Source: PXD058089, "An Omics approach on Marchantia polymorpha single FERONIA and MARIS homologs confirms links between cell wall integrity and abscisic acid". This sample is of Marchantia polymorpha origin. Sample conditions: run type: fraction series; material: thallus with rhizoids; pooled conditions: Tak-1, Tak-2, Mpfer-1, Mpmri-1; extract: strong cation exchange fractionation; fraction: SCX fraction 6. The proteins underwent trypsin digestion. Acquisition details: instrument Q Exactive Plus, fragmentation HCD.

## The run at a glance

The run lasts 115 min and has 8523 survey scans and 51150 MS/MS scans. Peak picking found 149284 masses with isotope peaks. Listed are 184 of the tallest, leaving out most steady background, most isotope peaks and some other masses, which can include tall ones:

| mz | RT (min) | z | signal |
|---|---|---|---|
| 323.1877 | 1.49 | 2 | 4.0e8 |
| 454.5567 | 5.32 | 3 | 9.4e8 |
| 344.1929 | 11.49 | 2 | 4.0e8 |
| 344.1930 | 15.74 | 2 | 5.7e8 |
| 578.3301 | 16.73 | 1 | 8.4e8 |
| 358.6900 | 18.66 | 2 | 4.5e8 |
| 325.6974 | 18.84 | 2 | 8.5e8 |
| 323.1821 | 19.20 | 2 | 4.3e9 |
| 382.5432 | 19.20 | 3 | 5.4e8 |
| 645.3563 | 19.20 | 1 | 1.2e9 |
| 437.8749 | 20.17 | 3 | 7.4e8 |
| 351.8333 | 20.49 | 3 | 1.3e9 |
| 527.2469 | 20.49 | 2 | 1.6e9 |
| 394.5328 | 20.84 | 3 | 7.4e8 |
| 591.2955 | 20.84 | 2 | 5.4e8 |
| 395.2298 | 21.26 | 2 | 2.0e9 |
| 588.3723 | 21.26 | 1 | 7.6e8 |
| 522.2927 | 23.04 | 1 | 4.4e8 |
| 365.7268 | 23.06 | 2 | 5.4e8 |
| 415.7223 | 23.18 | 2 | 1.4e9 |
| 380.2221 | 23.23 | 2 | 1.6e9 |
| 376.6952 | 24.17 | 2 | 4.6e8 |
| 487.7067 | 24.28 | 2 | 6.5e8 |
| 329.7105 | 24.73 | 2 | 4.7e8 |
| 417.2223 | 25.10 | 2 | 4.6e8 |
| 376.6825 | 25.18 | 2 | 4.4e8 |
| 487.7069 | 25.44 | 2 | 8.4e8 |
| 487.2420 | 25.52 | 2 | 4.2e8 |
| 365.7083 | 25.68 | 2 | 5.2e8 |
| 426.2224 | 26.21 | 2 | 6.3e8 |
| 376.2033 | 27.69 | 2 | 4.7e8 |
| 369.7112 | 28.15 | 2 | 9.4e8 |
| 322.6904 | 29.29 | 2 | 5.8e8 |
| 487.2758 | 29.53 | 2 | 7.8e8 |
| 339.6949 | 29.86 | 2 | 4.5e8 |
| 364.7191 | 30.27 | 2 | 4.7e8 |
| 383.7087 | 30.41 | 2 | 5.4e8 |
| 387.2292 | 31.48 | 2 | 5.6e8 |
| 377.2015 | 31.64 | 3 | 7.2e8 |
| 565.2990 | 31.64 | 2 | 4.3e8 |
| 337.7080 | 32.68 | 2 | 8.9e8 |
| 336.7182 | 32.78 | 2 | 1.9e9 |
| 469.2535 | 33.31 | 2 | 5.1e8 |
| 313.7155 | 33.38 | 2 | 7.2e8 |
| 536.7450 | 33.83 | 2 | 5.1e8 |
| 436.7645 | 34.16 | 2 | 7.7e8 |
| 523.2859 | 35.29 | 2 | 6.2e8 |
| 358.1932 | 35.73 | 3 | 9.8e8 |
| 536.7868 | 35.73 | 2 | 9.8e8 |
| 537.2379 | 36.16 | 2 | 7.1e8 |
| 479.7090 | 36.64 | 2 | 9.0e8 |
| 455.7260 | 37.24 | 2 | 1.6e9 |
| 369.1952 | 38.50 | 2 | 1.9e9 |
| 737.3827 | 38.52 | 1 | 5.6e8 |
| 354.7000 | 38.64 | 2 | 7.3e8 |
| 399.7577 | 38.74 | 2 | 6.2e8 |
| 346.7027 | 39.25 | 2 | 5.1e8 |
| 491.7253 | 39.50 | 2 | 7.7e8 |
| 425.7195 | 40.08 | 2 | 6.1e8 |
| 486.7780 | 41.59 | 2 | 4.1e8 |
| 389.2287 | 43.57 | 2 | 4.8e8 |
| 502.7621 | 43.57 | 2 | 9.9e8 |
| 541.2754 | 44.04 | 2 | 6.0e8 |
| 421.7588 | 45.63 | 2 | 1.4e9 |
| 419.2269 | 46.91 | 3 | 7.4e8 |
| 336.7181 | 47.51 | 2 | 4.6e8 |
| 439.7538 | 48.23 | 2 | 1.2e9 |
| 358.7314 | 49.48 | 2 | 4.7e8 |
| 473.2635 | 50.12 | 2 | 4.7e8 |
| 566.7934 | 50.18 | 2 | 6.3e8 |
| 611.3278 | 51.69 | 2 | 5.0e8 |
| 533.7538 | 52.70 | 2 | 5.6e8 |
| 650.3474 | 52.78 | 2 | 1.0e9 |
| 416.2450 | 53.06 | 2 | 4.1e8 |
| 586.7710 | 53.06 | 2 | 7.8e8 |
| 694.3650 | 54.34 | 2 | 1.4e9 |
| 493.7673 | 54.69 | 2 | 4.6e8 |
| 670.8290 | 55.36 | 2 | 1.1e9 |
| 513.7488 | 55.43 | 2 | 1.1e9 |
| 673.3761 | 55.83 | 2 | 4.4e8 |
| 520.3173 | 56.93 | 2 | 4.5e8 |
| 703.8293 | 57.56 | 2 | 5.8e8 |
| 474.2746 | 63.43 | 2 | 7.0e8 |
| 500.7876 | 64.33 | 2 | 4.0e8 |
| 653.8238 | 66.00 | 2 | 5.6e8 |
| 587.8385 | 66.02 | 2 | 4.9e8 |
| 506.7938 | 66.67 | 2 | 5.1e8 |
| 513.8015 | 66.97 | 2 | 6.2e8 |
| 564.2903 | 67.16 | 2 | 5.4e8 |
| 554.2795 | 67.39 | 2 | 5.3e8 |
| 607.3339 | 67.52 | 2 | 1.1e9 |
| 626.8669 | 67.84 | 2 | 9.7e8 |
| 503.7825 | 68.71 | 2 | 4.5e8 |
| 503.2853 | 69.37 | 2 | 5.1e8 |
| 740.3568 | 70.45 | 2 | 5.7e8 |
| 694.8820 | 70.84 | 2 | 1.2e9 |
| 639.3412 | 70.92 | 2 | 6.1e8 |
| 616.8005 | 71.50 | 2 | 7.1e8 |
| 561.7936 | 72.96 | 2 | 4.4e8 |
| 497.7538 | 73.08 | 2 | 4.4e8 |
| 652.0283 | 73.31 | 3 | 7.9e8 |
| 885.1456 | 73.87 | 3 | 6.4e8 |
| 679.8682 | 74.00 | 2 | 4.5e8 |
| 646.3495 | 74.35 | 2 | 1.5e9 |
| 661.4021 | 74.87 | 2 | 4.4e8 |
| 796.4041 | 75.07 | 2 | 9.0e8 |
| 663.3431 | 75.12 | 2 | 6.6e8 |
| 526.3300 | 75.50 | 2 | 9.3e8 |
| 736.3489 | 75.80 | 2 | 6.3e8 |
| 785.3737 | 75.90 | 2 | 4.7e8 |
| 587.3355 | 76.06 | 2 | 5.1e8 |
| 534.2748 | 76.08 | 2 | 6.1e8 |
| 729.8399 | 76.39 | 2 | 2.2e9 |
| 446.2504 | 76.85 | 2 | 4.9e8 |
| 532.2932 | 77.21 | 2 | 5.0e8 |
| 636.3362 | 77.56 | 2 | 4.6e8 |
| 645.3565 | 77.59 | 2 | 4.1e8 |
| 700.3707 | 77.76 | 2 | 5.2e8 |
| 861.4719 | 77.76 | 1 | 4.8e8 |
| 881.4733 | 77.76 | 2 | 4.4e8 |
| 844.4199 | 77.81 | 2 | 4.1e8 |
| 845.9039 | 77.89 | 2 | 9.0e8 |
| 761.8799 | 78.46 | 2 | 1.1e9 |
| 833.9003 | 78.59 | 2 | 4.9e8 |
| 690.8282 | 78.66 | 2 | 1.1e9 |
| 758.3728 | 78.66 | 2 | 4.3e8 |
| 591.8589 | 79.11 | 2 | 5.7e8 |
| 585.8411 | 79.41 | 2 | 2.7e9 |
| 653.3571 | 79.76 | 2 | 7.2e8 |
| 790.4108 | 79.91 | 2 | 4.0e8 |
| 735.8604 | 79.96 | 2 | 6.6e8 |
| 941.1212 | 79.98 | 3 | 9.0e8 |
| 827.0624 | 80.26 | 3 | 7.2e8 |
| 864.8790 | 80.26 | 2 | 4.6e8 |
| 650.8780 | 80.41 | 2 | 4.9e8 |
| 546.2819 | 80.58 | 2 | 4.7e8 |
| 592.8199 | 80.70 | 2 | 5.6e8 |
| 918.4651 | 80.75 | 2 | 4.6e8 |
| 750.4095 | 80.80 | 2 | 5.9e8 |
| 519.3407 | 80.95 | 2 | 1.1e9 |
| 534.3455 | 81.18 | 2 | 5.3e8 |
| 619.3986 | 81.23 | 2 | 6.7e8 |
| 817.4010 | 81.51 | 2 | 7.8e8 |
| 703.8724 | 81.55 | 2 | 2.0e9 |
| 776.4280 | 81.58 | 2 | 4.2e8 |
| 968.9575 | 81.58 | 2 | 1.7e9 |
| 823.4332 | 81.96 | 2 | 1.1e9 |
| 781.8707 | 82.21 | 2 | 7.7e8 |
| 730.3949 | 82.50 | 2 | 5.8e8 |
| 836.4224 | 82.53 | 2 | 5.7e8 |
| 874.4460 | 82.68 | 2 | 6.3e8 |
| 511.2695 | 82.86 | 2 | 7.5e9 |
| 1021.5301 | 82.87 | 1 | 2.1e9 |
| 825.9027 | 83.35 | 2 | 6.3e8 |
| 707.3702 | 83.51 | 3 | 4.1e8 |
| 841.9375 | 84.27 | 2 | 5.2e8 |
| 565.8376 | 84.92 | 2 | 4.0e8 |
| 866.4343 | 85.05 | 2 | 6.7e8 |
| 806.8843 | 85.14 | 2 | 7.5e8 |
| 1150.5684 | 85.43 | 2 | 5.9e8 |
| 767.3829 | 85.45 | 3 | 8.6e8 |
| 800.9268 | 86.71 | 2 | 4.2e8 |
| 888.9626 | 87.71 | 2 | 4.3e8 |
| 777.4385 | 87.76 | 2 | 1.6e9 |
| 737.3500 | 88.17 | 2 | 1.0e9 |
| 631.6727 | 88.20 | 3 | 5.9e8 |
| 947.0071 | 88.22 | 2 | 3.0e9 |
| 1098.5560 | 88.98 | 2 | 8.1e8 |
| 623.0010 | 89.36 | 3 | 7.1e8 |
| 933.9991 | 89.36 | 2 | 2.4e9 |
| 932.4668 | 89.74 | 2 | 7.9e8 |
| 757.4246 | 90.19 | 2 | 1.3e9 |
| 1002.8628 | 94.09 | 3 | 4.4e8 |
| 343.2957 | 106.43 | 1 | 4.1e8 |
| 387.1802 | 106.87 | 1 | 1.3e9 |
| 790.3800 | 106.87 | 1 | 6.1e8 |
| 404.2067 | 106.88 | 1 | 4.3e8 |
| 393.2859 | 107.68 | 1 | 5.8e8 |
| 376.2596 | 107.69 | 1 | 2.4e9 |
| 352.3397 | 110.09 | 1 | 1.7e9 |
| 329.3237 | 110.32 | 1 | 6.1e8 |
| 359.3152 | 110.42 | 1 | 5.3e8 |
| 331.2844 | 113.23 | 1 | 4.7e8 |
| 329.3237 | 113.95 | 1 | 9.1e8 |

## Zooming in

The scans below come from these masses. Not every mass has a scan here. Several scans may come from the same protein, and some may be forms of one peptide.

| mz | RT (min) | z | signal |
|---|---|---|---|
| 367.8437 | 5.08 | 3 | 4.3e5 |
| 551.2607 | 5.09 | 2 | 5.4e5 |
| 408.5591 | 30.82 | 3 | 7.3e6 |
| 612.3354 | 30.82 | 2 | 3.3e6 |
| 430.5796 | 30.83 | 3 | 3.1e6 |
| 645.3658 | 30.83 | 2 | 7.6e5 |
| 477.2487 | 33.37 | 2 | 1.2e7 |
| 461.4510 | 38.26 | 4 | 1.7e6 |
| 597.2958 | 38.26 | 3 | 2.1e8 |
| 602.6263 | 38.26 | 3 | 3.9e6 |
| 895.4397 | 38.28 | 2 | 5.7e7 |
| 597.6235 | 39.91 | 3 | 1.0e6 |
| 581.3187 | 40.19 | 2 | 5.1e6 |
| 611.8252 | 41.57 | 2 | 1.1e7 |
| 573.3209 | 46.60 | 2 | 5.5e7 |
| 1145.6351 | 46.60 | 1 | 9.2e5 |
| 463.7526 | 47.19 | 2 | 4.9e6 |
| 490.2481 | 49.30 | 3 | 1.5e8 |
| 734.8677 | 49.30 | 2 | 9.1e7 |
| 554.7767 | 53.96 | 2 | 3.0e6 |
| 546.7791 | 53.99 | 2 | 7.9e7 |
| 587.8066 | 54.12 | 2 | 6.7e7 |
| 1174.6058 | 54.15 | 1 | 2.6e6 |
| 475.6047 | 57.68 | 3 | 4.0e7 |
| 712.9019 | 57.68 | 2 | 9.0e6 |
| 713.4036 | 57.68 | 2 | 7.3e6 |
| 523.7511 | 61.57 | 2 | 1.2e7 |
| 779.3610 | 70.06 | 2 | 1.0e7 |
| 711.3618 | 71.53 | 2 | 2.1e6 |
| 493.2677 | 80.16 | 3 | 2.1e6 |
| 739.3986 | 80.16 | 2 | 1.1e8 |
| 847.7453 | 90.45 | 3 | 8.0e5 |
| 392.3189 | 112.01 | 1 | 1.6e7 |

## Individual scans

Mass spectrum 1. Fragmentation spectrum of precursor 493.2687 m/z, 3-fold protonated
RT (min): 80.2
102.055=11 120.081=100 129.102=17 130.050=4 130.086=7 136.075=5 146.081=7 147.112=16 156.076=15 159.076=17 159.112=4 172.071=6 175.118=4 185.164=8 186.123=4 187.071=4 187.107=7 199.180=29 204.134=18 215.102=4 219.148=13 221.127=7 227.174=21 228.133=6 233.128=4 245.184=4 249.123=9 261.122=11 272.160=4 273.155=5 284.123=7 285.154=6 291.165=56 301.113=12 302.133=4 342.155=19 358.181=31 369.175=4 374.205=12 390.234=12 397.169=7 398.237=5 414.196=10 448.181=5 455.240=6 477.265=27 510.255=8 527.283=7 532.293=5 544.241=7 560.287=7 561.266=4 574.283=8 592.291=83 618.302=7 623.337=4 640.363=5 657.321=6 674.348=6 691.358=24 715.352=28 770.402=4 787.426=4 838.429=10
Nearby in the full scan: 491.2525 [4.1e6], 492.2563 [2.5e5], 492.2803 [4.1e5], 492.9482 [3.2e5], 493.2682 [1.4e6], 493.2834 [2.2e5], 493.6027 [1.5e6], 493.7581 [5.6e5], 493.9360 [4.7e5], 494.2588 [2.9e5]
Leading candidate: LLINGEFVDSVSGK (almost certain, 99%)
Protein: Aldehyde dehydrogenase domain-containing protein (AXG93_3825s1230, A0A176W9A7)
Fragment annotation: 147.11: y1, 204.13: y2, 291.17: y3, 390.23: y4, 477.27: y5, 592.29: y6, 691.36: y7, 838.43: y8, 227.17: b2, 640.36: b6, 787.43: b7, 129.10: y1-18, 130.09: y1-17, 186.12: y2-18, 187.11: y2-17, 273.16: y3-18, 574.28: y6-18, 623.34: b6-17, 770.40: b7-17, 199.18: a2, 159.08: int GE-28, 172.07: int NG, 187.07: int GE, 215.10: int VD, 228.13: int IN, 284.12: int VDS-18, 285.15: int ING, 301.11: int NGE, 302.13: int VDS, 398.24: int LING, 414.20: int INGE, 448.18: int NGEF, 102.06: Imm-E, 120.08: Imm-F

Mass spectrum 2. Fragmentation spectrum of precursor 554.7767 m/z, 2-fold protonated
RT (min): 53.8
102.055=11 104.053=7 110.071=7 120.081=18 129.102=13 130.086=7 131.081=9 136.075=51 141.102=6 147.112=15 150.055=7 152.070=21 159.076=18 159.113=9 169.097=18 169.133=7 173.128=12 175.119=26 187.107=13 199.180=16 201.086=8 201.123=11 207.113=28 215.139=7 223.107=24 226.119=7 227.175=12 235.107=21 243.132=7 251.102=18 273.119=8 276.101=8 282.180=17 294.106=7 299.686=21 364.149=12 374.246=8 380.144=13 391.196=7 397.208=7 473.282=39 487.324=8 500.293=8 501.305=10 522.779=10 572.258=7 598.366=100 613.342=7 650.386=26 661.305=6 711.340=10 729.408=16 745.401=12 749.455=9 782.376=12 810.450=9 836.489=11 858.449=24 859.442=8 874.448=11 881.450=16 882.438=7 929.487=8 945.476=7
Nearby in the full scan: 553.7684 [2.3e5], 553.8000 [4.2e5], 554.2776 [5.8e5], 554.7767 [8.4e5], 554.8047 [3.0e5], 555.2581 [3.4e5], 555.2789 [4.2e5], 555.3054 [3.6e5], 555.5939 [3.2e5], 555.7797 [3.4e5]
Leading candidate: YAEM[+15.9949]PQVVR (almost certain, 99%)
Protein: Aldehyde dehydrogenase domain-containing protein (AXG93_3825s1230, A0A176W9A7)
Fragment annotation: 175.12: y1, 598.37: y5, 299.69: y5(2+), 745.40: y6, 874.45: y7, 945.48: y8, 235.11: b2, 364.15: b3, 810.45: y7-64, 207.11: a2, 522.78: parent-64(2+), 102.06: Imm-E, 104.05: Imm-M, 136.08: Imm-Y
Likely co-fragmented peptide: TGNSVYLNIK (2+, m/z 554.80): 147.11: y1, 159.08: b2, 273.12: b3, 487.32: y4, 650.39: y5, 749.46: y6, 836.49: y7

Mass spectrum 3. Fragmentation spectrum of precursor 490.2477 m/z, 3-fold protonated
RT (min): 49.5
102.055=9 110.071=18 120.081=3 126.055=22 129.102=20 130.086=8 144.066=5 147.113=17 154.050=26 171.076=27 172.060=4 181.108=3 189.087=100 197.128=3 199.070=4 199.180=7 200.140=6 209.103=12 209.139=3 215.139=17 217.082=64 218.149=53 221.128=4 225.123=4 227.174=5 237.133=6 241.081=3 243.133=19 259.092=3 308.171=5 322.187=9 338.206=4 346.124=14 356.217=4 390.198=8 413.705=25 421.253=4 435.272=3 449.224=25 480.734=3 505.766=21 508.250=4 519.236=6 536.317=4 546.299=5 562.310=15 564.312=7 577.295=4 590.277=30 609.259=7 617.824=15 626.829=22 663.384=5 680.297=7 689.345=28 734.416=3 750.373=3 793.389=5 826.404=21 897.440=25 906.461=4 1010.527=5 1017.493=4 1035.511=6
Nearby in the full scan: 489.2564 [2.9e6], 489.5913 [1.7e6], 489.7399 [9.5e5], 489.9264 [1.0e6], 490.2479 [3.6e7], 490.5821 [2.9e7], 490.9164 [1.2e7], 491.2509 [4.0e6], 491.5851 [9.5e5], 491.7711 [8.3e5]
Leading candidate: SEELIAHVAEGDAK (almost certain, 99%)
Protein: Aldehyde dehydrogenase domain-containing protein (AXG93_3825s1230, A0A176W9A7)
Fragment annotation: 147.11: y1, 218.15: y2, 390.20: y4, 519.24: y5, 590.28: y6, 689.35: y7, 826.40: y8, 413.71: y8(2+), 897.44: y9, 449.22: y9(2+), 1010.53: y10, 505.77: y10(2+), 562.31: y11(2+), 626.83: y12(2+), 217.08: b2, 346.12: b3, 129.10: y1-18, 130.09: y1-17, 200.14: y2-18, 617.82: y12-18(2+), 199.07: b2-18, 189.09: a2, 181.11: int AH-28, 199.18: int LI-28, 209.10: int AH, 209.14: int HV-28, 215.14: int EL-28, 225.12: int EL-18, 227.17: int LI, 237.13: int HV, 241.08: int EE-18, 243.13: int EL, 259.09: int EE, 308.17: int AHV, 322.19: int IAH, 338.21: int ELI-18, 356.22: int ELI, 421.25: int IAHV, 435.27: int LIAH, 102.06: Imm-E, 110.07: Imm-H

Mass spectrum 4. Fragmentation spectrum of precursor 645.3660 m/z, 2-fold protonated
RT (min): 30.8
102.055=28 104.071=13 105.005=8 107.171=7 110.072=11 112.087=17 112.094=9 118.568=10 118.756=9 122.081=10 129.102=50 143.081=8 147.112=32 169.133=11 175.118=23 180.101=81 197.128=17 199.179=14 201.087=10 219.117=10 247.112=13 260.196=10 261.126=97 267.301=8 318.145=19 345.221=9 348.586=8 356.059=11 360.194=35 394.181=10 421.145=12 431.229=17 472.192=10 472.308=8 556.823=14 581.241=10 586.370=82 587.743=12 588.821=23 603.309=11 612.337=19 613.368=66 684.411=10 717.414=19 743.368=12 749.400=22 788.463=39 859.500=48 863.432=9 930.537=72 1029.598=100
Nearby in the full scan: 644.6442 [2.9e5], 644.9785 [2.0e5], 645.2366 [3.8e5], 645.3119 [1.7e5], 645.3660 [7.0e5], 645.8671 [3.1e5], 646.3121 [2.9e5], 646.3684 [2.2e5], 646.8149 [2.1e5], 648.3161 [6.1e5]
Leading candidate: IM[+15.9949]VAAAQSNLKK (almost certain, 99%)
Protein: Aldehyde dehydrogenase domain-containing protein (AXG93_3825s1230, A0A176W9A7)
Fragment annotation: 147.11: y1, 717.41: y6, 788.46: y7, 859.50: y8, 930.54: y9, 1029.60: y10, 588.82: y11(2+), 261.13: b2, 360.19: b3, 431.23: b4, 129.10: y1-18, 556.82: y11-64(2+), 197.13: b2-64, 613.37: parent-64(2+), 318.15: int M[+15.9949]VA

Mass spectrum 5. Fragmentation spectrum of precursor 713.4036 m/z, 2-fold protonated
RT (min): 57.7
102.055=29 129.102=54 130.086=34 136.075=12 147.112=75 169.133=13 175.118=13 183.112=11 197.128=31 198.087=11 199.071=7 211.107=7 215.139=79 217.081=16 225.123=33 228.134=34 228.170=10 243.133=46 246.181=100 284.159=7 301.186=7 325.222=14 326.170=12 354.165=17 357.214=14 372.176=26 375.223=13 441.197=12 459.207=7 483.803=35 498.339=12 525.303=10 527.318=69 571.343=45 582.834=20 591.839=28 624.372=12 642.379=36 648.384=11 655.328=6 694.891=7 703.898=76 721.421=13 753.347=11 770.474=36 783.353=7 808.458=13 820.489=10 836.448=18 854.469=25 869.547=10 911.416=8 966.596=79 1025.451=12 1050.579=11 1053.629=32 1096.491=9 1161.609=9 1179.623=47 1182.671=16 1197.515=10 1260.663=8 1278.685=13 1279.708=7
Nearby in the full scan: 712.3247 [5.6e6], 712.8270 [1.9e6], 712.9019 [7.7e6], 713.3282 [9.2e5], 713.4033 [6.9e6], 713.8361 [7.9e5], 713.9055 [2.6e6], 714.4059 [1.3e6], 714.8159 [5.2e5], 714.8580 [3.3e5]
Leading candidate: ELESPVKAPVEVK selected as M+1 (almost certain, 99%)
Protein: Aldehyde dehydrogenase domain-containing protein (AXG93_3825s1230, A0A176W9A7)
Fragment annotation: 147.11: y1, 246.18: y2, 375.22: y3, 571.34: y5, 642.38: y6, 770.47: y7, 869.55: y8, 966.60: y9, 483.80: y9(2+), 1053.63: y10, 527.32: y10(2+), 1182.67: y11, 591.84: y11(2+), 648.38: y12(2+), 243.13: b2, 372.18: b3, 459.21: b4, 655.33: b6, 1050.58: b10, 1179.62: b11, 1278.69: b12, 129.10: y1-18, 130.09: y1-17, 228.17: y2-18, 357.21: y3-18, 624.37: y6-18, 582.83: y11-18(2+), 225.12: b2-18, 354.17: b3-18, 441.20: b4-18, 836.45: b8-18, 1161.61: b11-18, 102.06: a1, 215.14: a2, 703.90: parent-18(2+), 169.13: int PV-28, 197.13: int PV, 199.07: int ES-18, 217.08: int ES, 284.16: int SPV, 325.22: int PVK, 326.17: int PVE

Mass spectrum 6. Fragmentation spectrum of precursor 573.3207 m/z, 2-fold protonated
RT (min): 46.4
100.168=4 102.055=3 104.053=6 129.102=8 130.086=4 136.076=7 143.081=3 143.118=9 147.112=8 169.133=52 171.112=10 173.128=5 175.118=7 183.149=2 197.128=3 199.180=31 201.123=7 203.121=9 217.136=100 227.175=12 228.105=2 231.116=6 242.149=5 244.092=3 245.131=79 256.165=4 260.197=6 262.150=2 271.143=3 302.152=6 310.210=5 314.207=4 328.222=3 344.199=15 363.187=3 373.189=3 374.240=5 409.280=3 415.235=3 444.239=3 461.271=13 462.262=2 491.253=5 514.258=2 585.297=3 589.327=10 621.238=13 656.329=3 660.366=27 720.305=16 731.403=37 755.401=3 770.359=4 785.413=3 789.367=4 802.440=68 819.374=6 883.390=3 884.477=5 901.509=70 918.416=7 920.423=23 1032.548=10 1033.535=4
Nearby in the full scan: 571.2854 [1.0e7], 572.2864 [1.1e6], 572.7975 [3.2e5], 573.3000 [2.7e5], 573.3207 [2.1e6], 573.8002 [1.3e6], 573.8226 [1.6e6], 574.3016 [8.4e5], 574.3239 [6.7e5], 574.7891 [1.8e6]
Leading candidate: IMVAAAQSNLK (almost certain, 99%)
Protein: Aldehyde dehydrogenase domain-containing protein (AXG93_3825s1230, A0A176W9A7)
Fragment annotation: 147.11: y1, 260.20: y2, 374.24: y3, 461.27: y4, 589.33: y5, 660.37: y6, 731.40: y7, 802.44: y8, 901.51: y9, 1032.55: y10, 245.13: b2, 344.20: b3, 415.24: b4, 129.10: y1-18, 130.09: y1-17, 785.41: y8-17, 884.48: y9-17, 217.14: a2, 143.08: int AA, 143.12: int VA-28, 171.11: int VA, 203.12: int MV-28, 231.12: int MV, 242.15: int VAA, 302.15: int MVA, 373.19: int MVAA, 104.05: Imm-M

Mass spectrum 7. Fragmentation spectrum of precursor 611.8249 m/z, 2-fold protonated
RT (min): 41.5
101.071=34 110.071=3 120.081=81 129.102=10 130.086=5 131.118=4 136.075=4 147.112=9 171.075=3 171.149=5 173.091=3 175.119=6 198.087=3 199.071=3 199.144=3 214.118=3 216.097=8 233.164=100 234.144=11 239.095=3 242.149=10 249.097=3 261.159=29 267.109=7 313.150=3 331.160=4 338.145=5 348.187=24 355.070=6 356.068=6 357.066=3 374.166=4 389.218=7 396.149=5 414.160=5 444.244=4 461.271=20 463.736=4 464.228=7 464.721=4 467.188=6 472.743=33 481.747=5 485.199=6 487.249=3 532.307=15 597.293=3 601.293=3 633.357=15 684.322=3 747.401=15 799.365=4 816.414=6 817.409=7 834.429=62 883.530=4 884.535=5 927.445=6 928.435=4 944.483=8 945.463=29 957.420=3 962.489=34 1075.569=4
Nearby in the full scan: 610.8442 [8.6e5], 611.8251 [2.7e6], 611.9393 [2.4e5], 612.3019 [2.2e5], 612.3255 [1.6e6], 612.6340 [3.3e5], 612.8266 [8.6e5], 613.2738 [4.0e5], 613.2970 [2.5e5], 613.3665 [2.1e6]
Leading candidate: FLQSNTALNSK (almost certain, 99%)
Protein: Glutamine amidotransferase domain-containing protein (Mp_1g04490, A0AAF6ALG9)
Fragment annotation: 147.11: y1, 234.14: y2, 348.19: y3, 461.27: y4, 532.31: y5, 633.36: y6, 747.40: y7, 834.43: y8, 962.49: y9, 481.75: y9(2+), 1075.57: y10, 261.16: b2, 389.22: b3, 129.10: y1-18, 130.09: y1-17, 331.16: y3-17, 444.24: y4-17, 816.41: y8-18, 817.41: y8-17, 944.48: y9-18, 945.46: y9-17, 472.74: y9-18(2+), 233.16: a2, 173.09: int TA, 198.09: int QS-18, 216.10: int QS, 242.15: int LQ, 374.17: int SNTA, 101.07: Imm-Q, 120.08: Imm-F

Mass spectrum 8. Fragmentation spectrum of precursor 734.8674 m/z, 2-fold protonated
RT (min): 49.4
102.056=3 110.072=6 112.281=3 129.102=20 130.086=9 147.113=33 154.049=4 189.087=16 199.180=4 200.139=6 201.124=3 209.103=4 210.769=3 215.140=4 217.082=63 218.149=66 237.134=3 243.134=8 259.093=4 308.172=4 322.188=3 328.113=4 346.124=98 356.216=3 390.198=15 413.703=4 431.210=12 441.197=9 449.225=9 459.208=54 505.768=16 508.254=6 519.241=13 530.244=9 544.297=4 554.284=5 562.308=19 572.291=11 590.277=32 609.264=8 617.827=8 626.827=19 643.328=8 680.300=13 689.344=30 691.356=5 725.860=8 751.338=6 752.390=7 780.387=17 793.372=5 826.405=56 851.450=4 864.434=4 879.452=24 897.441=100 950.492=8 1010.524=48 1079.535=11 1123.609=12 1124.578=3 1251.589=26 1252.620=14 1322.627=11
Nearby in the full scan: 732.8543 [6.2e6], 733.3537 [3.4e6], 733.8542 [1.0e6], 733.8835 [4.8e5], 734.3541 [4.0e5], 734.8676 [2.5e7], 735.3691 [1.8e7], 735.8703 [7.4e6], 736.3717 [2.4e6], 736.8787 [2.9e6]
Same neutral mass as scan 3, in a different charge state and at about the same time. Recurring here: that scan's y8, y8(2+), y9, y9(2+), y10, y10(2+), y11(2+) and y12(2+).
Leading candidate: SEELIAHVAEGDAK (almost certain, 99%)
Protein: Aldehyde dehydrogenase domain-containing protein (AXG93_3825s1230, A0A176W9A7)
Fragment annotation: 147.11: y1, 218.15: y2, 390.20: y4, 519.24: y5, 590.28: y6, 689.34: y7, 826.41: y8, 413.70: y8(2+), 897.44: y9, 449.23: y9(2+), 1010.52: y10, 505.77: y10(2+), 1123.61: y11, 562.31: y11(2+), 626.83: y12(2+), 691.36: y13(2+), 217.08: b2, 346.12: b3, 459.21: b4, 572.29: b5, 643.33: b6, 780.39: b7, 879.45: b8, 950.49: b9, 1079.54: b10, 1251.59: b12, 1322.63: b13, 129.10: y1-18, 130.09: y1-17, 200.14: y2-18, 201.12: y2-17, 617.83: y12-18(2+), 328.11: b3-18, 441.20: b4-18, 554.28: b5-18, 189.09: a2, 431.21: a4, 544.30: a5, 752.39: a7, 725.86: parent-18(2+), 209.10: int AH, 215.14: int EL-28, 237.13: int HV, 243.13: int EL, 259.09: int EE, 308.17: int AHV, 322.19: int IAH, 356.22: int ELI, 102.06: Imm-E, 110.07: Imm-H

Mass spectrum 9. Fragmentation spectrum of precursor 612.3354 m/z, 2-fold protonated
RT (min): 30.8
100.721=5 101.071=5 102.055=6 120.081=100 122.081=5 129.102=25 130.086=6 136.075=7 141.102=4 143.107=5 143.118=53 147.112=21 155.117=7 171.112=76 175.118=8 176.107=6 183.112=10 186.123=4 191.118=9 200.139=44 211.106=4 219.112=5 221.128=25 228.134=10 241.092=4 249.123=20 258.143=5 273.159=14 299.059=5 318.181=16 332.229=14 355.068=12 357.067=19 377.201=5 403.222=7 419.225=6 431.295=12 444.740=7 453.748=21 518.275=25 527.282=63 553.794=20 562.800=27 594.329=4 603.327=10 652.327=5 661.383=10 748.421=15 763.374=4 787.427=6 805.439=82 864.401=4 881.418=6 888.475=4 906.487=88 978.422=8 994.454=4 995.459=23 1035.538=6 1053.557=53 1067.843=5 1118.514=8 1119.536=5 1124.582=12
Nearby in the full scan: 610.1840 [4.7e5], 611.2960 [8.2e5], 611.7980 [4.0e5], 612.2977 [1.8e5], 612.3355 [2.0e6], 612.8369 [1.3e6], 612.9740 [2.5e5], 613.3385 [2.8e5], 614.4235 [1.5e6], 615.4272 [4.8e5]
Leading candidate: VAFTGSTEVGKK (almost certain, 99%)
Protein: Aldehyde dehydrogenase domain-containing protein (AXG93_3825s1230, A0A176W9A7)
Fragment annotation: 147.11: y1, 332.23: y3, 431.30: y4, 661.38: y6, 748.42: y7, 805.44: y8, 403.22: y8(2+), 906.49: y9, 453.75: y9(2+), 1053.56: y10, 527.28: y10(2+), 1124.58: y11, 562.80: y11(2+), 171.11: b2, 318.18: b3, 419.23: b4, 129.10: y1-18, 130.09: y1-17, 787.43: y8-18, 888.48: y9-18, 444.74: y9-18(2+), 1035.54: y10-18, 518.28: y10-18(2+), 553.79: y11-18(2+), 143.12: a2, 603.33: parent-18(2+), 186.12: int GK, 191.12: int AF-28, 219.11: int AF, 221.13: int FT-28, 249.12: int FT, 102.06: Imm-E, 120.08: Imm-F

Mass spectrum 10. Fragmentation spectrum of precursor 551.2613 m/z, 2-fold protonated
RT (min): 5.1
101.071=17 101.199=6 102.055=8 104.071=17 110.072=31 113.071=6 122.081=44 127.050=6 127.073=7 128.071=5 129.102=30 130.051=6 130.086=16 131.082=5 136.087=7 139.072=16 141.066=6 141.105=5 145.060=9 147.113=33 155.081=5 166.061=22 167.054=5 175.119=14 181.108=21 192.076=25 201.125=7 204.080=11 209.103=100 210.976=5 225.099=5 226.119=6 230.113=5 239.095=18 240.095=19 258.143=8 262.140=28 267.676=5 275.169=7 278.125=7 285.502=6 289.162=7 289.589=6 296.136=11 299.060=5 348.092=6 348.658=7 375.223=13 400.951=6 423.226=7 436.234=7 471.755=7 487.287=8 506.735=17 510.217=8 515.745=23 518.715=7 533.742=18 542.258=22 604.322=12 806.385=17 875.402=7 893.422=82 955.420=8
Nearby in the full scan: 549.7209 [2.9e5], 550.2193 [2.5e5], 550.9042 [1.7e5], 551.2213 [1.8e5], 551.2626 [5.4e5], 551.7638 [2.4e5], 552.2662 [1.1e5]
Leading candidate: AHSSDTQIDK (almost certain, 99%)
Protein: Glutamine amidotransferase domain-containing protein (Mp_1g04490, A0AAF6ALG9)
Fragment annotation: 147.11: y1, 262.14: y2, 375.22: y3, 806.39: y7, 893.42: y8, 515.75: y9(2+), 209.10: b2, 296.14: b3, 955.42: b9, 129.10: y1-18, 130.09: y1-17, 875.40: y8-18, 506.74: y9-18(2+), 278.13: b3-18, 181.11: a2, 542.26: parent-18(2+), 225.10: int HS, 230.11: int TQ, 101.07: Imm-Q, 110.07: Imm-H

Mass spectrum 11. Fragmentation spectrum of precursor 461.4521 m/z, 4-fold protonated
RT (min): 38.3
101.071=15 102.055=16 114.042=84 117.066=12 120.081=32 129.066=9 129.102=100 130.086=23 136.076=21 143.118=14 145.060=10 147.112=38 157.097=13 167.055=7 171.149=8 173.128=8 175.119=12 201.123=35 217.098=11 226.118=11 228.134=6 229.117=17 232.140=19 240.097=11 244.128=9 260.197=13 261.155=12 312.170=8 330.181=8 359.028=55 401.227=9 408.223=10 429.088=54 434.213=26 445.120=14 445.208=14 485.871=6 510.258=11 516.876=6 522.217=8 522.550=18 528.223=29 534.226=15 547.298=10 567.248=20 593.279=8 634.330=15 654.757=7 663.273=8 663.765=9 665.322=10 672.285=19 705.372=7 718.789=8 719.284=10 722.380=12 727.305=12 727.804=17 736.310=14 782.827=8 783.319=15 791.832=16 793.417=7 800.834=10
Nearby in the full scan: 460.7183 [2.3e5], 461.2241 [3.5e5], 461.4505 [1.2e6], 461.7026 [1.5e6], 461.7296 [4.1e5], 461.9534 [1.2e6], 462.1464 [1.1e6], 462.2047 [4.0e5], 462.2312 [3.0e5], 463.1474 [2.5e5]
Leading candidate: SGVEQGPQVDKEQFNK with an iron(III) ion in place of three protons (+52.911 Da) (unlocalised) (about even, 40%)
Protein: Aldehyde dehydrogenase domain-containing protein (AXG93_3825s1230, A0A176W9A7), if the peptide is right
Fragment annotation: 147.11: y1, 261.16: y2, 408.22: y3, 665.32: y5, 793.42: y6, 145.06: b2, 244.13: b3, 129.10: y1-18, 130.09: y1-17, 226.12: b3-18, 117.07: a2, 101.07: Imm-Q, 102.06: Imm-E, 120.08: Imm-F

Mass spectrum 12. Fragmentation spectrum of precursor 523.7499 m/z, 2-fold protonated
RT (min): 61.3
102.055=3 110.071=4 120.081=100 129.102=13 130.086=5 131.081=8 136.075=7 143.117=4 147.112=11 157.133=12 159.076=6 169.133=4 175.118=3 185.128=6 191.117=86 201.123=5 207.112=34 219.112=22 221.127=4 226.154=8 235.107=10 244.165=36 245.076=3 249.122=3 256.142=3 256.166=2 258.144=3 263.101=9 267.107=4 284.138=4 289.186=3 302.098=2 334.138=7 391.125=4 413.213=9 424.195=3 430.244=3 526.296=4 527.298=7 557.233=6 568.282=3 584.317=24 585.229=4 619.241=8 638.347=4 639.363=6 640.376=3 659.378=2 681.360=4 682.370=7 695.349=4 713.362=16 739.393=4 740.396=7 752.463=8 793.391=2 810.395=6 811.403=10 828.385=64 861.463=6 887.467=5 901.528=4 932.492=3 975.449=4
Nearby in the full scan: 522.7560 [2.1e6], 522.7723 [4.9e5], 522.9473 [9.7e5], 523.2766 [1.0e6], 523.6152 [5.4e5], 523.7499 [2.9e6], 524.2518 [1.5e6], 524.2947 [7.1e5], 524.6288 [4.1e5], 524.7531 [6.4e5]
Leading candidate: AFDEGPWPK (almost certain, 99%)
Protein: Aldehyde dehydrogenase domain-containing protein (AXG93_3825s1230, A0A176W9A7)
Fragment annotation: 147.11: y1, 244.17: y2, 430.24: y3, 527.30: y4, 584.32: y5, 713.36: y6, 828.39: y7, 975.45: y8, 219.11: b2, 334.14: b3, 129.10: y1-18, 130.09: y1-17, 226.15: y2-18, 413.21: y3-17, 695.35: y6-18, 191.12: a2, 235.11: int FD-28, 245.08: int DE, 256.14: int PW-28, 263.10: int FD, 284.14: int PW, 302.10: int DEG, 102.06: Imm-E, 120.08: Imm-F

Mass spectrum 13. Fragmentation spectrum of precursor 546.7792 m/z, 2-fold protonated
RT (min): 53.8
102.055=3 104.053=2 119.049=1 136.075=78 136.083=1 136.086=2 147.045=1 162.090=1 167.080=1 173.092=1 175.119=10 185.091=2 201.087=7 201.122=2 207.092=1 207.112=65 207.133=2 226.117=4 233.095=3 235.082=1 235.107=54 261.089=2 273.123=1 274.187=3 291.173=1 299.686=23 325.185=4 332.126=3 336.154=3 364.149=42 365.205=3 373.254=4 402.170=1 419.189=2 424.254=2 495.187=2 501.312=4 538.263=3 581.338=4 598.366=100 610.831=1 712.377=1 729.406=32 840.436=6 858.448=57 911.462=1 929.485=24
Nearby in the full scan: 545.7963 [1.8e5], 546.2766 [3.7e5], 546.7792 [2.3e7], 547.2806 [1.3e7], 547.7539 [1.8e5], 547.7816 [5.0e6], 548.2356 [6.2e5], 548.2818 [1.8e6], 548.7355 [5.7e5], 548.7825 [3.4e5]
Compared with scan 2, this peptide measures about 16.00 Da lighter. The peaks in common include that scan's b2, b3, y1, y5 and y5(2+). Moved by the same mass: scan 2's y6 to 729.41, y7 to 858.45, y8 to 929.49.
Leading candidate: YAEMPQVVR (almost certain, 99%)
Protein: Aldehyde dehydrogenase domain-containing protein (AXG93_3825s1230, A0A176W9A7)
Fragment annotation: 175.12: y1, 274.19: y2, 373.25: y3, 501.31: y4, 598.37: y5, 299.69: y5(2+), 729.41: y6, 365.21: y6(2+), 858.45: y7, 929.49: y8, 235.11: b2, 364.15: b3, 495.19: b4, 581.34: y5-17, 291.17: y5-17(2+), 712.38: y6-17, 840.44: y7-18, 207.11: a2, 336.15: a3, 538.26: parent-17(2+), 173.09: int AE-28, 201.09: int AE, 226.12: int PQ, 233.10: int EM-28, 261.09: int EM, 325.19: int PQV, 332.13: int AEM, 424.25: int PQVV, 102.06: Imm-E, 104.05: Imm-M, 136.08: Imm-Y

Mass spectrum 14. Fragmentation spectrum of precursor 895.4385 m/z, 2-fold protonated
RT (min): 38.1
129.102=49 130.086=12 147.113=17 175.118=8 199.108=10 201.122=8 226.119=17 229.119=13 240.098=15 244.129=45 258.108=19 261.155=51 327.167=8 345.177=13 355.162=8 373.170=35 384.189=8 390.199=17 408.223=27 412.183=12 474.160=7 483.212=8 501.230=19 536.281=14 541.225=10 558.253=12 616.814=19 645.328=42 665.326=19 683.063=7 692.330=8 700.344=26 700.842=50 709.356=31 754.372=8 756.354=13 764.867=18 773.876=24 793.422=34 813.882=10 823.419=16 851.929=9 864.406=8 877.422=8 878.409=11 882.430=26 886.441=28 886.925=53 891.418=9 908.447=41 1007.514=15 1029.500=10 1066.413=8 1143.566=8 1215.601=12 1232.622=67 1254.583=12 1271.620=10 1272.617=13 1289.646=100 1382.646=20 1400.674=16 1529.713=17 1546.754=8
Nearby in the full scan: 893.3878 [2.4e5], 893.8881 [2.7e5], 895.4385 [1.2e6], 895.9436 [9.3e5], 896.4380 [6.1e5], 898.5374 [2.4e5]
Leading candidate: SGVEQGPQVDKEQFNK (almost certain, 99%)
Protein: Aldehyde dehydrogenase domain-containing protein (AXG93_3825s1230, A0A176W9A7)
Fragment annotation: 147.11: y1, 261.16: y2, 408.22: y3, 536.28: y4, 665.33: y5, 793.42: y6, 908.45: y7, 1007.51: y8, 1232.62: y10, 616.81: y10(2+), 1289.65: y11, 645.33: y11(2+), 709.36: y12(2+), 1546.75: y13, 773.88: y13(2+), 823.42: y14(2+), 851.93: y15(2+), 244.13: b3, 373.17: b4, 501.23: b5, 558.25: b6, 882.43: b9, 1254.58: b12, 1382.65: b13, 1529.71: b14, 129.10: y1-18, 130.09: y1-17, 891.42: y7-17, 1215.60: y10-17, 1271.62: y11-18, 1272.62: y11-17, 1400.67: y12-17, 700.34: y12-18(2+), 700.84: y12-17(2+), 764.87: y13-18(2+), 226.12: b3-18, 355.16: b4-18, 483.21: b5-18, 541.23: b6-17, 756.35: b14-18(2+), 813.88: b15-17(2+), 345.18: a4, 886.44: parent-18(2+), 886.93: parent-17(2+), 201.12: int VE-28, 229.12: int VE, 240.10: int EQ-18, 258.11: int EQ, 412.18: int EQGP

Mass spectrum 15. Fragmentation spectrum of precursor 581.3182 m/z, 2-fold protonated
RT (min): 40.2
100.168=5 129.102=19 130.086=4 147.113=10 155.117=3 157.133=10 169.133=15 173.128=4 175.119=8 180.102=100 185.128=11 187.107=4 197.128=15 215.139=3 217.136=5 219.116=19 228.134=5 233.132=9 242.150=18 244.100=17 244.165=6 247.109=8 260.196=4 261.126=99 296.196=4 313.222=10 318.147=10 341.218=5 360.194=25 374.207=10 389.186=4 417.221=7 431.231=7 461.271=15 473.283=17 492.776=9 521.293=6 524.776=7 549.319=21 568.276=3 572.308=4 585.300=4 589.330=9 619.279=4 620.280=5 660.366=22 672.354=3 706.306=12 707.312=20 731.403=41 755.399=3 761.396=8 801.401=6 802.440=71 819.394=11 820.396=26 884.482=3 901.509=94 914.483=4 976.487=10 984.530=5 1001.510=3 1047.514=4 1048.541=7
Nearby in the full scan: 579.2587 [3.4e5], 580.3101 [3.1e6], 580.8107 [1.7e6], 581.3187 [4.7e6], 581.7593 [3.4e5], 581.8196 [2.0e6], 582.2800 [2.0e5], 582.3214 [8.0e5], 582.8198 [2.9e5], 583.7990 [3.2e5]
Relative to scan 6, the neutral mass is about 16.00 Da heavier. Shared peaks include scan 6's y1, y2, y4, y5, y6, y7, y8 and y9. Shifted by that mass: scan 6's b2 to 261.13, b3 to 360.19, b4 to 431.23, y10 to 1048.54.
Leading candidate: IM[+15.9949]VAAAQSNLK (almost certain, 99%)
Protein: Aldehyde dehydrogenase domain-containing protein (AXG93_3825s1230, A0A176W9A7)
Fragment annotation: 147.11: y1, 260.20: y2, 461.27: y4, 589.33: y5, 660.37: y6, 731.40: y7, 802.44: y8, 901.51: y9, 1048.54: y10, 524.78: y10(2+), 261.13: b2, 360.19: b3, 431.23: b4, 129.10: y1-18, 130.09: y1-17, 884.48: y9-17, 492.78: y10-64(2+), 197.13: b2-64, 296.20: b3-64, 233.13: a2, 549.32: parent-64(2+), 572.31: parent-18(2+), 219.12: int M[+15.9949]V-28, 228.13: int NL, 242.15: int VAA, 247.11: int M[+15.9949]V, 318.15: int M[+15.9949]VA, 389.19: int M[+15.9949]VAA

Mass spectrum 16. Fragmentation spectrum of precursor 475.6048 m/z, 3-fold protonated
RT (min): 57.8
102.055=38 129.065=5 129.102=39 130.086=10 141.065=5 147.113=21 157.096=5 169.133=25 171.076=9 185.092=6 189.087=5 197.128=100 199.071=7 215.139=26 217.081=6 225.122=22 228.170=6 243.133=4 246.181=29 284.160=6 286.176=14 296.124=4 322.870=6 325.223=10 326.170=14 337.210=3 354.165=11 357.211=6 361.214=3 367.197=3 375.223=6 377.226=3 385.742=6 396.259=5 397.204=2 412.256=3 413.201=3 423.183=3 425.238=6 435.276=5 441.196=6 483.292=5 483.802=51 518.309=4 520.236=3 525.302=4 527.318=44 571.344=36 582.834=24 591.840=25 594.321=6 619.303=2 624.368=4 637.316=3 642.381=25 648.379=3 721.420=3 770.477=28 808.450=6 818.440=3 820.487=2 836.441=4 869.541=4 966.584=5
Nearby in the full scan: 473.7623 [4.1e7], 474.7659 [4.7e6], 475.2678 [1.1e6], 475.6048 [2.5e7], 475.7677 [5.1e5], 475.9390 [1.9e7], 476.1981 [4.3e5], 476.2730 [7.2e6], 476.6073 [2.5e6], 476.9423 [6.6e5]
Leading candidate: ELESPVKAPVEVK (almost certain, 99%)
Protein: Aldehyde dehydrogenase domain-containing protein (AXG93_3825s1230, A0A176W9A7)
Fragment annotation: 147.11: y1, 246.18: y2, 375.22: y3, 571.34: y5, 286.18: y5(2+), 642.38: y6, 770.48: y7, 385.74: y7(2+), 869.54: y8, 435.28: y8(2+), 483.80: y9(2+), 527.32: y10(2+), 591.84: y11(2+), 648.38: y12(2+), 243.13: b2, 129.10: y1-18, 130.09: y1-17, 228.17: y2-18, 357.21: y3-18, 624.37: y6-18, 377.23: y7-17(2+), 518.31: y10-18(2+), 582.83: y11-18(2+), 225.12: b2-18, 354.17: b3-18, 441.20: b4-18, 637.32: b6-18, 102.06: a1, 215.14: a2, 157.10: int SP-28, 169.13: int PV-28, 185.09: int SP, 189.09: int ES-28, 197.13: int PV, 199.07: int ES-18, 217.08: int ES, 284.16: int SPV, 325.22: int PVK, 326.17: int PVE, 396.26: int PVKA, 397.20: int APVE, 412.26: int SPVK, 413.20: int ESPV, 425.24: int PVEV

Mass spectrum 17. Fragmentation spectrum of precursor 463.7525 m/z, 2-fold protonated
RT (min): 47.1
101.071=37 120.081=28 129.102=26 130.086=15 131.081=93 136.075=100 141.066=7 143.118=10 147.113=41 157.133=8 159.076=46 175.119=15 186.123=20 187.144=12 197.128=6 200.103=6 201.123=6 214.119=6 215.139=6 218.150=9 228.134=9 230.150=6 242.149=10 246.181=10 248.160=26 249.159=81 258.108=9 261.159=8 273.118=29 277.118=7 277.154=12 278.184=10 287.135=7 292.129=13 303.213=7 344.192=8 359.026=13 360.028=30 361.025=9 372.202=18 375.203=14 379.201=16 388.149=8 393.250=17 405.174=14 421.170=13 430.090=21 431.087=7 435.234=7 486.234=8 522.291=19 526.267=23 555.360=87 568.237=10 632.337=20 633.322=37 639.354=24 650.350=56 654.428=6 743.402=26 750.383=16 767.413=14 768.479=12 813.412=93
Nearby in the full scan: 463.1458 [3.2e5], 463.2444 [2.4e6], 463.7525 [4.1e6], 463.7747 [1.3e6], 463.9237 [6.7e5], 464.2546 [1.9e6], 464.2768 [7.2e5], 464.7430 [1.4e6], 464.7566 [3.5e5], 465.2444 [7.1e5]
Leading candidate: IYQEFVK (highly likely, 95%)
Protein: Glutamine amidotransferase domain-containing protein (Mp_1g04490, A0AAF6ALG9)
Fragment annotation: 147.11: y1, 246.18: y2, 393.25: y3, 522.29: y4, 650.35: y5, 813.41: y6, 277.15: b2, 129.10: y1-18, 130.09: y1-17, 632.34: y5-18, 633.32: y5-17, 249.16: a2, 405.17: int QEF, 421.17: int YQE, 568.24: int YQEF, 101.07: Imm-Q, 120.08: Imm-F, 136.08: Imm-Y

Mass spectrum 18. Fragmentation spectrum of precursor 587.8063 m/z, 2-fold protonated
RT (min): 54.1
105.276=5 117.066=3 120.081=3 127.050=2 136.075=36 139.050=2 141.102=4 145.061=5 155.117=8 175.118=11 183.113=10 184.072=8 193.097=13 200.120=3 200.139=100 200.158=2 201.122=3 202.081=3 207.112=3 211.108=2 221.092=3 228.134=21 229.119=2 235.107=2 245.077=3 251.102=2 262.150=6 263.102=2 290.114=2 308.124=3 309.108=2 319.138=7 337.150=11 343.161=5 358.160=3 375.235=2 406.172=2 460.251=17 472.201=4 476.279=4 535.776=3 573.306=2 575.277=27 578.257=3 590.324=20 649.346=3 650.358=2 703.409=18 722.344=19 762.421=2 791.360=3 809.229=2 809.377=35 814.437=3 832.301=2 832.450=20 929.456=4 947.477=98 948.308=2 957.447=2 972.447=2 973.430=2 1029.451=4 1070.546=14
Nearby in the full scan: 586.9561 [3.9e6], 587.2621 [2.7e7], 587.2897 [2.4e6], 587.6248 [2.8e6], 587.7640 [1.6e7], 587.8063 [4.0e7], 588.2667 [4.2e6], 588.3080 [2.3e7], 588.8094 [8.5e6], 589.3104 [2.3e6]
Leading candidate: NIDEINTLSR (almost certain, 99%)
Protein: Aldehyde dehydrogenase domain-containing protein (AXG93_3825s1230, A0A176W9A7)
Fragment annotation: 175.12: y1, 262.15: y2, 375.24: y3, 476.28: y4, 590.32: y5, 703.41: y6, 832.45: y7, 947.48: y8, 228.13: b2, 343.16: b3, 472.20: b4, 814.44: y7-18, 211.11: b2-17, 200.14: a2, 183.11: int LS-18, 201.12: int LS, 229.12: int ID, 245.08: int DE, 358.16: int IDE

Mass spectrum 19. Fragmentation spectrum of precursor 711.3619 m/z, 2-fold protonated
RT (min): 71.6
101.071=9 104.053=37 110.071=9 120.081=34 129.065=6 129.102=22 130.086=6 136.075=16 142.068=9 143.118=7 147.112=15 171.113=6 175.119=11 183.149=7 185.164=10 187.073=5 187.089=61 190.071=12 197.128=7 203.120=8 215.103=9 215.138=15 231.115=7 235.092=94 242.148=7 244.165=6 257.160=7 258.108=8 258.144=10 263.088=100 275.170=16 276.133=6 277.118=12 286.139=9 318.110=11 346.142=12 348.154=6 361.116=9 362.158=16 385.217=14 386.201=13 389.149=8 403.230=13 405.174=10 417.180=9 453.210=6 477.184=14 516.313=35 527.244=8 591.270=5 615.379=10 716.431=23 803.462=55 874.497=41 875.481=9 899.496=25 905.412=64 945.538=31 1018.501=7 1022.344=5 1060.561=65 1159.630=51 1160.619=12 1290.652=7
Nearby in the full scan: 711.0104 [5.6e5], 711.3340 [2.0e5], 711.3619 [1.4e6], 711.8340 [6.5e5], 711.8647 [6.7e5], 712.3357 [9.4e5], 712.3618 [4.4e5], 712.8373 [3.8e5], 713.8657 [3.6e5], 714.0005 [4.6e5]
Leading candidate: MMVDAASTVLQQK (almost certain, 99%)
Protein: Glutamine amidotransferase domain-containing protein (Mp_1g04490, A0AAF6ALG9)
Fragment annotation: 147.11: y1, 275.17: y2, 403.23: y3, 516.31: y4, 615.38: y5, 716.43: y6, 803.46: y7, 874.50: y8, 945.54: y9, 1060.56: y10, 1159.63: y11, 263.09: b2, 362.16: b3, 477.18: b4, 129.10: y1-18, 130.09: y1-17, 257.16: y2-18, 258.14: y2-17, 385.22: y3-18, 386.20: y3-17, 235.09: a2, 187.07: int DA, 203.12: int MV-28, 215.10: int VD, 231.12: int MV, 242.15: int LQ, 258.11: int DAA, 286.14: int VDA, 346.14: int MVD, 417.18: int MVDA, 101.07: Imm-Q, 104.05: Imm-M

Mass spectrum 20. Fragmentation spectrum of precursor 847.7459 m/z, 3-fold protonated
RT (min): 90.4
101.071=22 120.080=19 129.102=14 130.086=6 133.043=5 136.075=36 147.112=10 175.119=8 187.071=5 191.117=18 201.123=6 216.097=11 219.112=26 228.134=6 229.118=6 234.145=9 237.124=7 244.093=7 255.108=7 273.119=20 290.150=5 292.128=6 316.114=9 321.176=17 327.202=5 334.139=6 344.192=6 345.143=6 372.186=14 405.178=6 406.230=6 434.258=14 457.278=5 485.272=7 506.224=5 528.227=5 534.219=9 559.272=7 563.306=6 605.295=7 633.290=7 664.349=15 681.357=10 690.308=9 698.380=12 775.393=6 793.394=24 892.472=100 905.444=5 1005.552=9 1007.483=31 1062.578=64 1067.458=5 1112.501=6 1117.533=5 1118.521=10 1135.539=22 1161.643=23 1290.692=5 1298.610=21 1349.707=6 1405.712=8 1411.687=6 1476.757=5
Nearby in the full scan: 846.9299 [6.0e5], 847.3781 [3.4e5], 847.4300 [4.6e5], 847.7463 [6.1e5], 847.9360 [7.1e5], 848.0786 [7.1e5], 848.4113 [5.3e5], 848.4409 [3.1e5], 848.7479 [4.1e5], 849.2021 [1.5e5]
Leading candidate: GSQVLNVAC[+57.0215]GGSLYQDVETELSSK (almost certain, 99%)
Protein: Glutamine amidotransferase domain-containing protein (Mp_1g04490, A0AAF6ALG9)
Fragment annotation: 147.11: y1, 234.15: y2, 321.18: y3, 434.26: y4, 563.31: y5, 664.35: y6, 793.39: y7, 892.47: y8, 1007.48: y9, 1135.54: y10, 1298.61: y11, 1411.69: y12, 273.12: b3, 372.19: b4, 485.27: b5, 698.38: b7, 129.10: y1-18, 130.09: y1-17, 775.39: y7-18, 1117.53: y10-18, 1118.52: y10-17, 559.27: y10-18(2+), 255.11: b3-18, 681.36: b7-17, 1112.50: b12-18, 344.19: a4, 457.28: a5, 201.12: int SL, 216.10: int SQ, 228.13: int QV, 229.12: int VE, 244.09: int QD, 292.13: int YQ, 327.20: int VLN, 506.22: int YQDV, 101.07: Imm-Q, 133.04: Imm-C(cam), 136.08: Imm-Y
Likely co-fragmented peptide: AFADEVGIPFLETSAK (2+, m/z 847.94): 219.11: b2, 290.15: b3, 405.18: b4, 406.23: y4, 534.22: b5, 633.29: b6, 690.31: b7, 1005.55: y9, 1062.58: y10, 1161.64: y11, 1290.69: y12, 1405.71: y13, 1476.76: y14

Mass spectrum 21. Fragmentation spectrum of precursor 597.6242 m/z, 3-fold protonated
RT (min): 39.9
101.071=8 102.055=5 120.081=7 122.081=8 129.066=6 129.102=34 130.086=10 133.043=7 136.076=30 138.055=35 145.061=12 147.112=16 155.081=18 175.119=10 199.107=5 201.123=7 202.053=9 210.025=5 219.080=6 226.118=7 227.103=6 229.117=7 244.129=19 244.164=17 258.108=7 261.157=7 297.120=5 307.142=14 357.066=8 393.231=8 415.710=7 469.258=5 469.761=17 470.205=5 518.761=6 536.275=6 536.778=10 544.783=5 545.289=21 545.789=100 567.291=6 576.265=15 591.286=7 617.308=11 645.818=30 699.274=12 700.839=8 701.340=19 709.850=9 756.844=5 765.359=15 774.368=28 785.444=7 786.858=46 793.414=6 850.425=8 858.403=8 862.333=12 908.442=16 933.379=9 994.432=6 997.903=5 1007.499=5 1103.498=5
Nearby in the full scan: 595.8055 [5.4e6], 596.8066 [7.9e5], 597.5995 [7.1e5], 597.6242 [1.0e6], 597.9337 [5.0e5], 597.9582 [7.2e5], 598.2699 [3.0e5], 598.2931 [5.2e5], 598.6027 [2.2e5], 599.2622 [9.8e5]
Compared with scan 14, this peptide measures about 0.99 Da heavier. Recurring here: scan 14's b3, y1, y2, y4, y6, y7 and y8. Moved by the same mass, divided by the ion's charge: that scan's y10(2+) to 617.31, y11(2+) to 645.82, y12(2+) to 709.85, y13(2+) to 774.37.
Leading candidate: SGVEQGPQ[+0.9840]VDKEQFNK (highly likely, 95%)
Protein: Aldehyde dehydrogenase domain-containing protein (AXG93_3825s1230, A0A176W9A7)
Fragment annotation: 147.11: y1, 261.16: y2, 536.28: y4, 793.41: y6, 908.44: y7, 1007.50: y8, 617.31: y10(2+), 645.82: y11(2+), 709.85: y12(2+), 774.37: y13(2+), 145.06: b2, 244.13: b3, 129.10: y1-18, 130.09: y1-17, 700.84: y12-18(2+), 701.34: y12-17(2+), 765.36: y13-18(2+), 226.12: b3-18, 756.84: b14-18(2+), 101.07: Imm-Q, 102.06: Imm-E, 120.08: Imm-F

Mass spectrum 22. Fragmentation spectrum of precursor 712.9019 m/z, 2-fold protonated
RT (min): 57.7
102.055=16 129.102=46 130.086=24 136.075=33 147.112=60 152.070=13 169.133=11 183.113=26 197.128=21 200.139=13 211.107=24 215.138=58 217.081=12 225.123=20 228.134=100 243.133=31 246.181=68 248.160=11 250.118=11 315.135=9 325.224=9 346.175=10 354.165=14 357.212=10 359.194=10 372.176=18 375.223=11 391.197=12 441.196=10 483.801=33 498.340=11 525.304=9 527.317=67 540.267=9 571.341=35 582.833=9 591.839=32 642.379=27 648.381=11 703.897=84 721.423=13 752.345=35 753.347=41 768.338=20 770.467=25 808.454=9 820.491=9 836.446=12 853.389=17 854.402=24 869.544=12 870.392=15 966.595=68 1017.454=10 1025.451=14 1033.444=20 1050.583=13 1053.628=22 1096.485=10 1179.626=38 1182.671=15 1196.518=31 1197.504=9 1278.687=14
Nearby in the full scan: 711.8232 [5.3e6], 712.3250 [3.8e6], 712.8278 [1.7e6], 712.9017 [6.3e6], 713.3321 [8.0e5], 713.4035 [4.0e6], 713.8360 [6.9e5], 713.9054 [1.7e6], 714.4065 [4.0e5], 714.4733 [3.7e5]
The same neutral mass as scan 16, at another charge and at about the same time. Shared peaks include that scan's y3, y5, y6, y8, y9(2+), y10(2+), y11(2+) and y12(2+).
Leading candidate: ELESPVKAPVEVK (almost certain, 99%)
Protein: Aldehyde dehydrogenase domain-containing protein (AXG93_3825s1230, A0A176W9A7)
Fragment annotation: 147.11: y1, 246.18: y2, 375.22: y3, 571.34: y5, 642.38: y6, 869.54: y8, 966.60: y9, 483.80: y9(2+), 1053.63: y10, 527.32: y10(2+), 1182.67: y11, 591.84: y11(2+), 648.38: y12(2+), 243.13: b2, 372.18: b3, 1050.58: b10, 1179.63: b11, 1278.69: b12, 129.10: y1-18, 130.09: y1-17, 357.21: y3-18, 582.83: y11-18(2+), 225.12: b2-18, 354.17: b3-18, 441.20: b4-18, 836.45: b8-18, 102.06: a1, 215.14: a2, 703.90: parent-18(2+), 169.13: int PV-28, 197.13: int PV, 200.14: int KA, 217.08: int ES, 325.22: int PVK

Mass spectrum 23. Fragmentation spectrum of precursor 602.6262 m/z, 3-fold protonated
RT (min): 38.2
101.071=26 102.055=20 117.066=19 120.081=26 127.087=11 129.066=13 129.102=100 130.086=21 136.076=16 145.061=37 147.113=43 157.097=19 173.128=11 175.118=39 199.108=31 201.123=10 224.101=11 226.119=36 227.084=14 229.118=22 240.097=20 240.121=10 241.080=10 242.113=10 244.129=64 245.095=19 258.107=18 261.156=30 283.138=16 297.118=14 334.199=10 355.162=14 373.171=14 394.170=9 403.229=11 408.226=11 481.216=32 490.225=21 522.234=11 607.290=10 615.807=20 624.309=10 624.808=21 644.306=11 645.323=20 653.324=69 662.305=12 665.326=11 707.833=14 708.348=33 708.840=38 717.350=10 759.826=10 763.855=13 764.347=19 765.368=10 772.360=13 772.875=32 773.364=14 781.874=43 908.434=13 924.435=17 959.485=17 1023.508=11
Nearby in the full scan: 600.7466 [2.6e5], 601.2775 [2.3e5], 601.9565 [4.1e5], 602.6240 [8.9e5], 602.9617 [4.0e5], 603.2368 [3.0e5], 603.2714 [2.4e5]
Leading candidate: not identified

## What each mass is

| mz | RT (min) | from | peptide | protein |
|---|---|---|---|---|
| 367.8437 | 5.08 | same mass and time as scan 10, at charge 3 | AHSSDTQIDK | Glutamine amidotransferase domain-containing protein (A0AAF6ALG9) |
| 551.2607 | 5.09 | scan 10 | AHSSDTQIDK | Glutamine amidotransferase domain-containing protein (A0AAF6ALG9) |
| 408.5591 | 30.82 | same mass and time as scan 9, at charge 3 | VAFTGSTEVGKK | Aldehyde dehydrogenase domain-containing protein (A0A176W9A7) |
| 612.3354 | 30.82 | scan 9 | VAFTGSTEVGKK | Aldehyde dehydrogenase domain-containing protein (A0A176W9A7) |
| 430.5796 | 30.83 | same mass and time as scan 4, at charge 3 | IM[+15.9949]VAAAQSNLKK | Aldehyde dehydrogenase domain-containing protein (A0A176W9A7) |
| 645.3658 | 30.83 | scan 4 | IM[+15.9949]VAAAQSNLKK | Aldehyde dehydrogenase domain-containing protein (A0A176W9A7) |
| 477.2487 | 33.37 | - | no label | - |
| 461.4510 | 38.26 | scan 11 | SGVEQGPQVDKEQFNK, carrying an iron(III) ion in place of three protons (+52.911 Da) at an undetermined site (only a guess) | Aldehyde dehydrogenase domain-containing protein (A0A176W9A7), if the peptide is right |
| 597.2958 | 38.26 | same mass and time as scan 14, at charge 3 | SGVEQGPQVDKEQFNK | Aldehyde dehydrogenase domain-containing protein (A0A176W9A7) |
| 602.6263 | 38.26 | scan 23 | no label | - |
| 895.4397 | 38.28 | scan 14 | SGVEQGPQVDKEQFNK | Aldehyde dehydrogenase domain-containing protein (A0A176W9A7) |
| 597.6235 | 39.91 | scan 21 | SGVEQGPQ[+0.9840]VDKEQFNK | Aldehyde dehydrogenase domain-containing protein (A0A176W9A7) |
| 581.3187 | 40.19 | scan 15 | IM[+15.9949]VAAAQSNLK | Aldehyde dehydrogenase domain-containing protein (A0A176W9A7) |
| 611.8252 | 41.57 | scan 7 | FLQSNTALNSK | Glutamine amidotransferase domain-containing protein (A0AAF6ALG9) |
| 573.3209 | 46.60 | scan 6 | IMVAAAQSNLK | Aldehyde dehydrogenase domain-containing protein (A0A176W9A7) |
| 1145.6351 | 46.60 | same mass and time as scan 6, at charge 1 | IMVAAAQSNLK | Aldehyde dehydrogenase domain-containing protein (A0A176W9A7) |
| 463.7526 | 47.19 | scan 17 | IYQEFVK | Glutamine amidotransferase domain-containing protein (A0AAF6ALG9) |
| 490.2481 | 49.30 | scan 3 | SEELIAHVAEGDAK | Aldehyde dehydrogenase domain-containing protein (A0A176W9A7) |
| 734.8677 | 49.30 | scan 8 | SEELIAHVAEGDAK | Aldehyde dehydrogenase domain-containing protein (A0A176W9A7) |
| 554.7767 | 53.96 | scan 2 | YAEM[+15.9949]PQVVR | Aldehyde dehydrogenase domain-containing protein (A0A176W9A7) |
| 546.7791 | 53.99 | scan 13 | YAEMPQVVR | Aldehyde dehydrogenase domain-containing protein (A0A176W9A7) |
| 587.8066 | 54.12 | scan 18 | NIDEINTLSR | Aldehyde dehydrogenase domain-containing protein (A0A176W9A7) |
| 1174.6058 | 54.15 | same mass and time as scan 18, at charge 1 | NIDEINTLSR | Aldehyde dehydrogenase domain-containing protein (A0A176W9A7) |
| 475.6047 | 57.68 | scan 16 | ELESPVKAPVEVK | Aldehyde dehydrogenase domain-containing protein (A0A176W9A7) |
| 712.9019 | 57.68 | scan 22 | ELESPVKAPVEVK | Aldehyde dehydrogenase domain-containing protein (A0A176W9A7) |
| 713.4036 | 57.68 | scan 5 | ELESPVKAPVEVK selected as M+1 | Aldehyde dehydrogenase domain-containing protein (A0A176W9A7) |
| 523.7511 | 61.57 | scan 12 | AFDEGPWPK | Aldehyde dehydrogenase domain-containing protein (A0A176W9A7) |
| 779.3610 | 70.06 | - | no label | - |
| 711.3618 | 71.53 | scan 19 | MMVDAASTVLQQK | Glutamine amidotransferase domain-containing protein (A0AAF6ALG9) |
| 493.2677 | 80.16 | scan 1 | LLINGEFVDSVSGK | Aldehyde dehydrogenase domain-containing protein (A0A176W9A7) |
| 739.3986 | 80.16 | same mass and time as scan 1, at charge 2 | LLINGEFVDSVSGK | Aldehyde dehydrogenase domain-containing protein (A0A176W9A7) |
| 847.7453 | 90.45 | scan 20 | GSQVLNVAC[+57.0215]GGSLYQDVETELSSK | Glutamine amidotransferase domain-containing protein (A0AAF6ALG9) |
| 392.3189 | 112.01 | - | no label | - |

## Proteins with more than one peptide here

- Scans 1, 2, 3, 4, 5, 6, 8, 9, 12, 13, 14, 15, 16, 18, 21 and 22: 10 peptides of Aldehyde dehydrogenase domain-containing protein (AXG93_3825s1230, A0A176W9A7). These scans cover residues 60-72, 76-89, 98-111, 123-131, 172-180, 294-317, 390-405 and 488-497 of its 554 residues. Scan 11 may belong here too.
- Scans 7, 10, 17, 19 and 20: 5 peptides of Glutamine amidotransferase domain-containing protein (Mp_1g04490, A0AAF6ALG9). These scans cover residues 114-123, 149-172, 302-308, 392-402 and 455-467 of its 474 residues.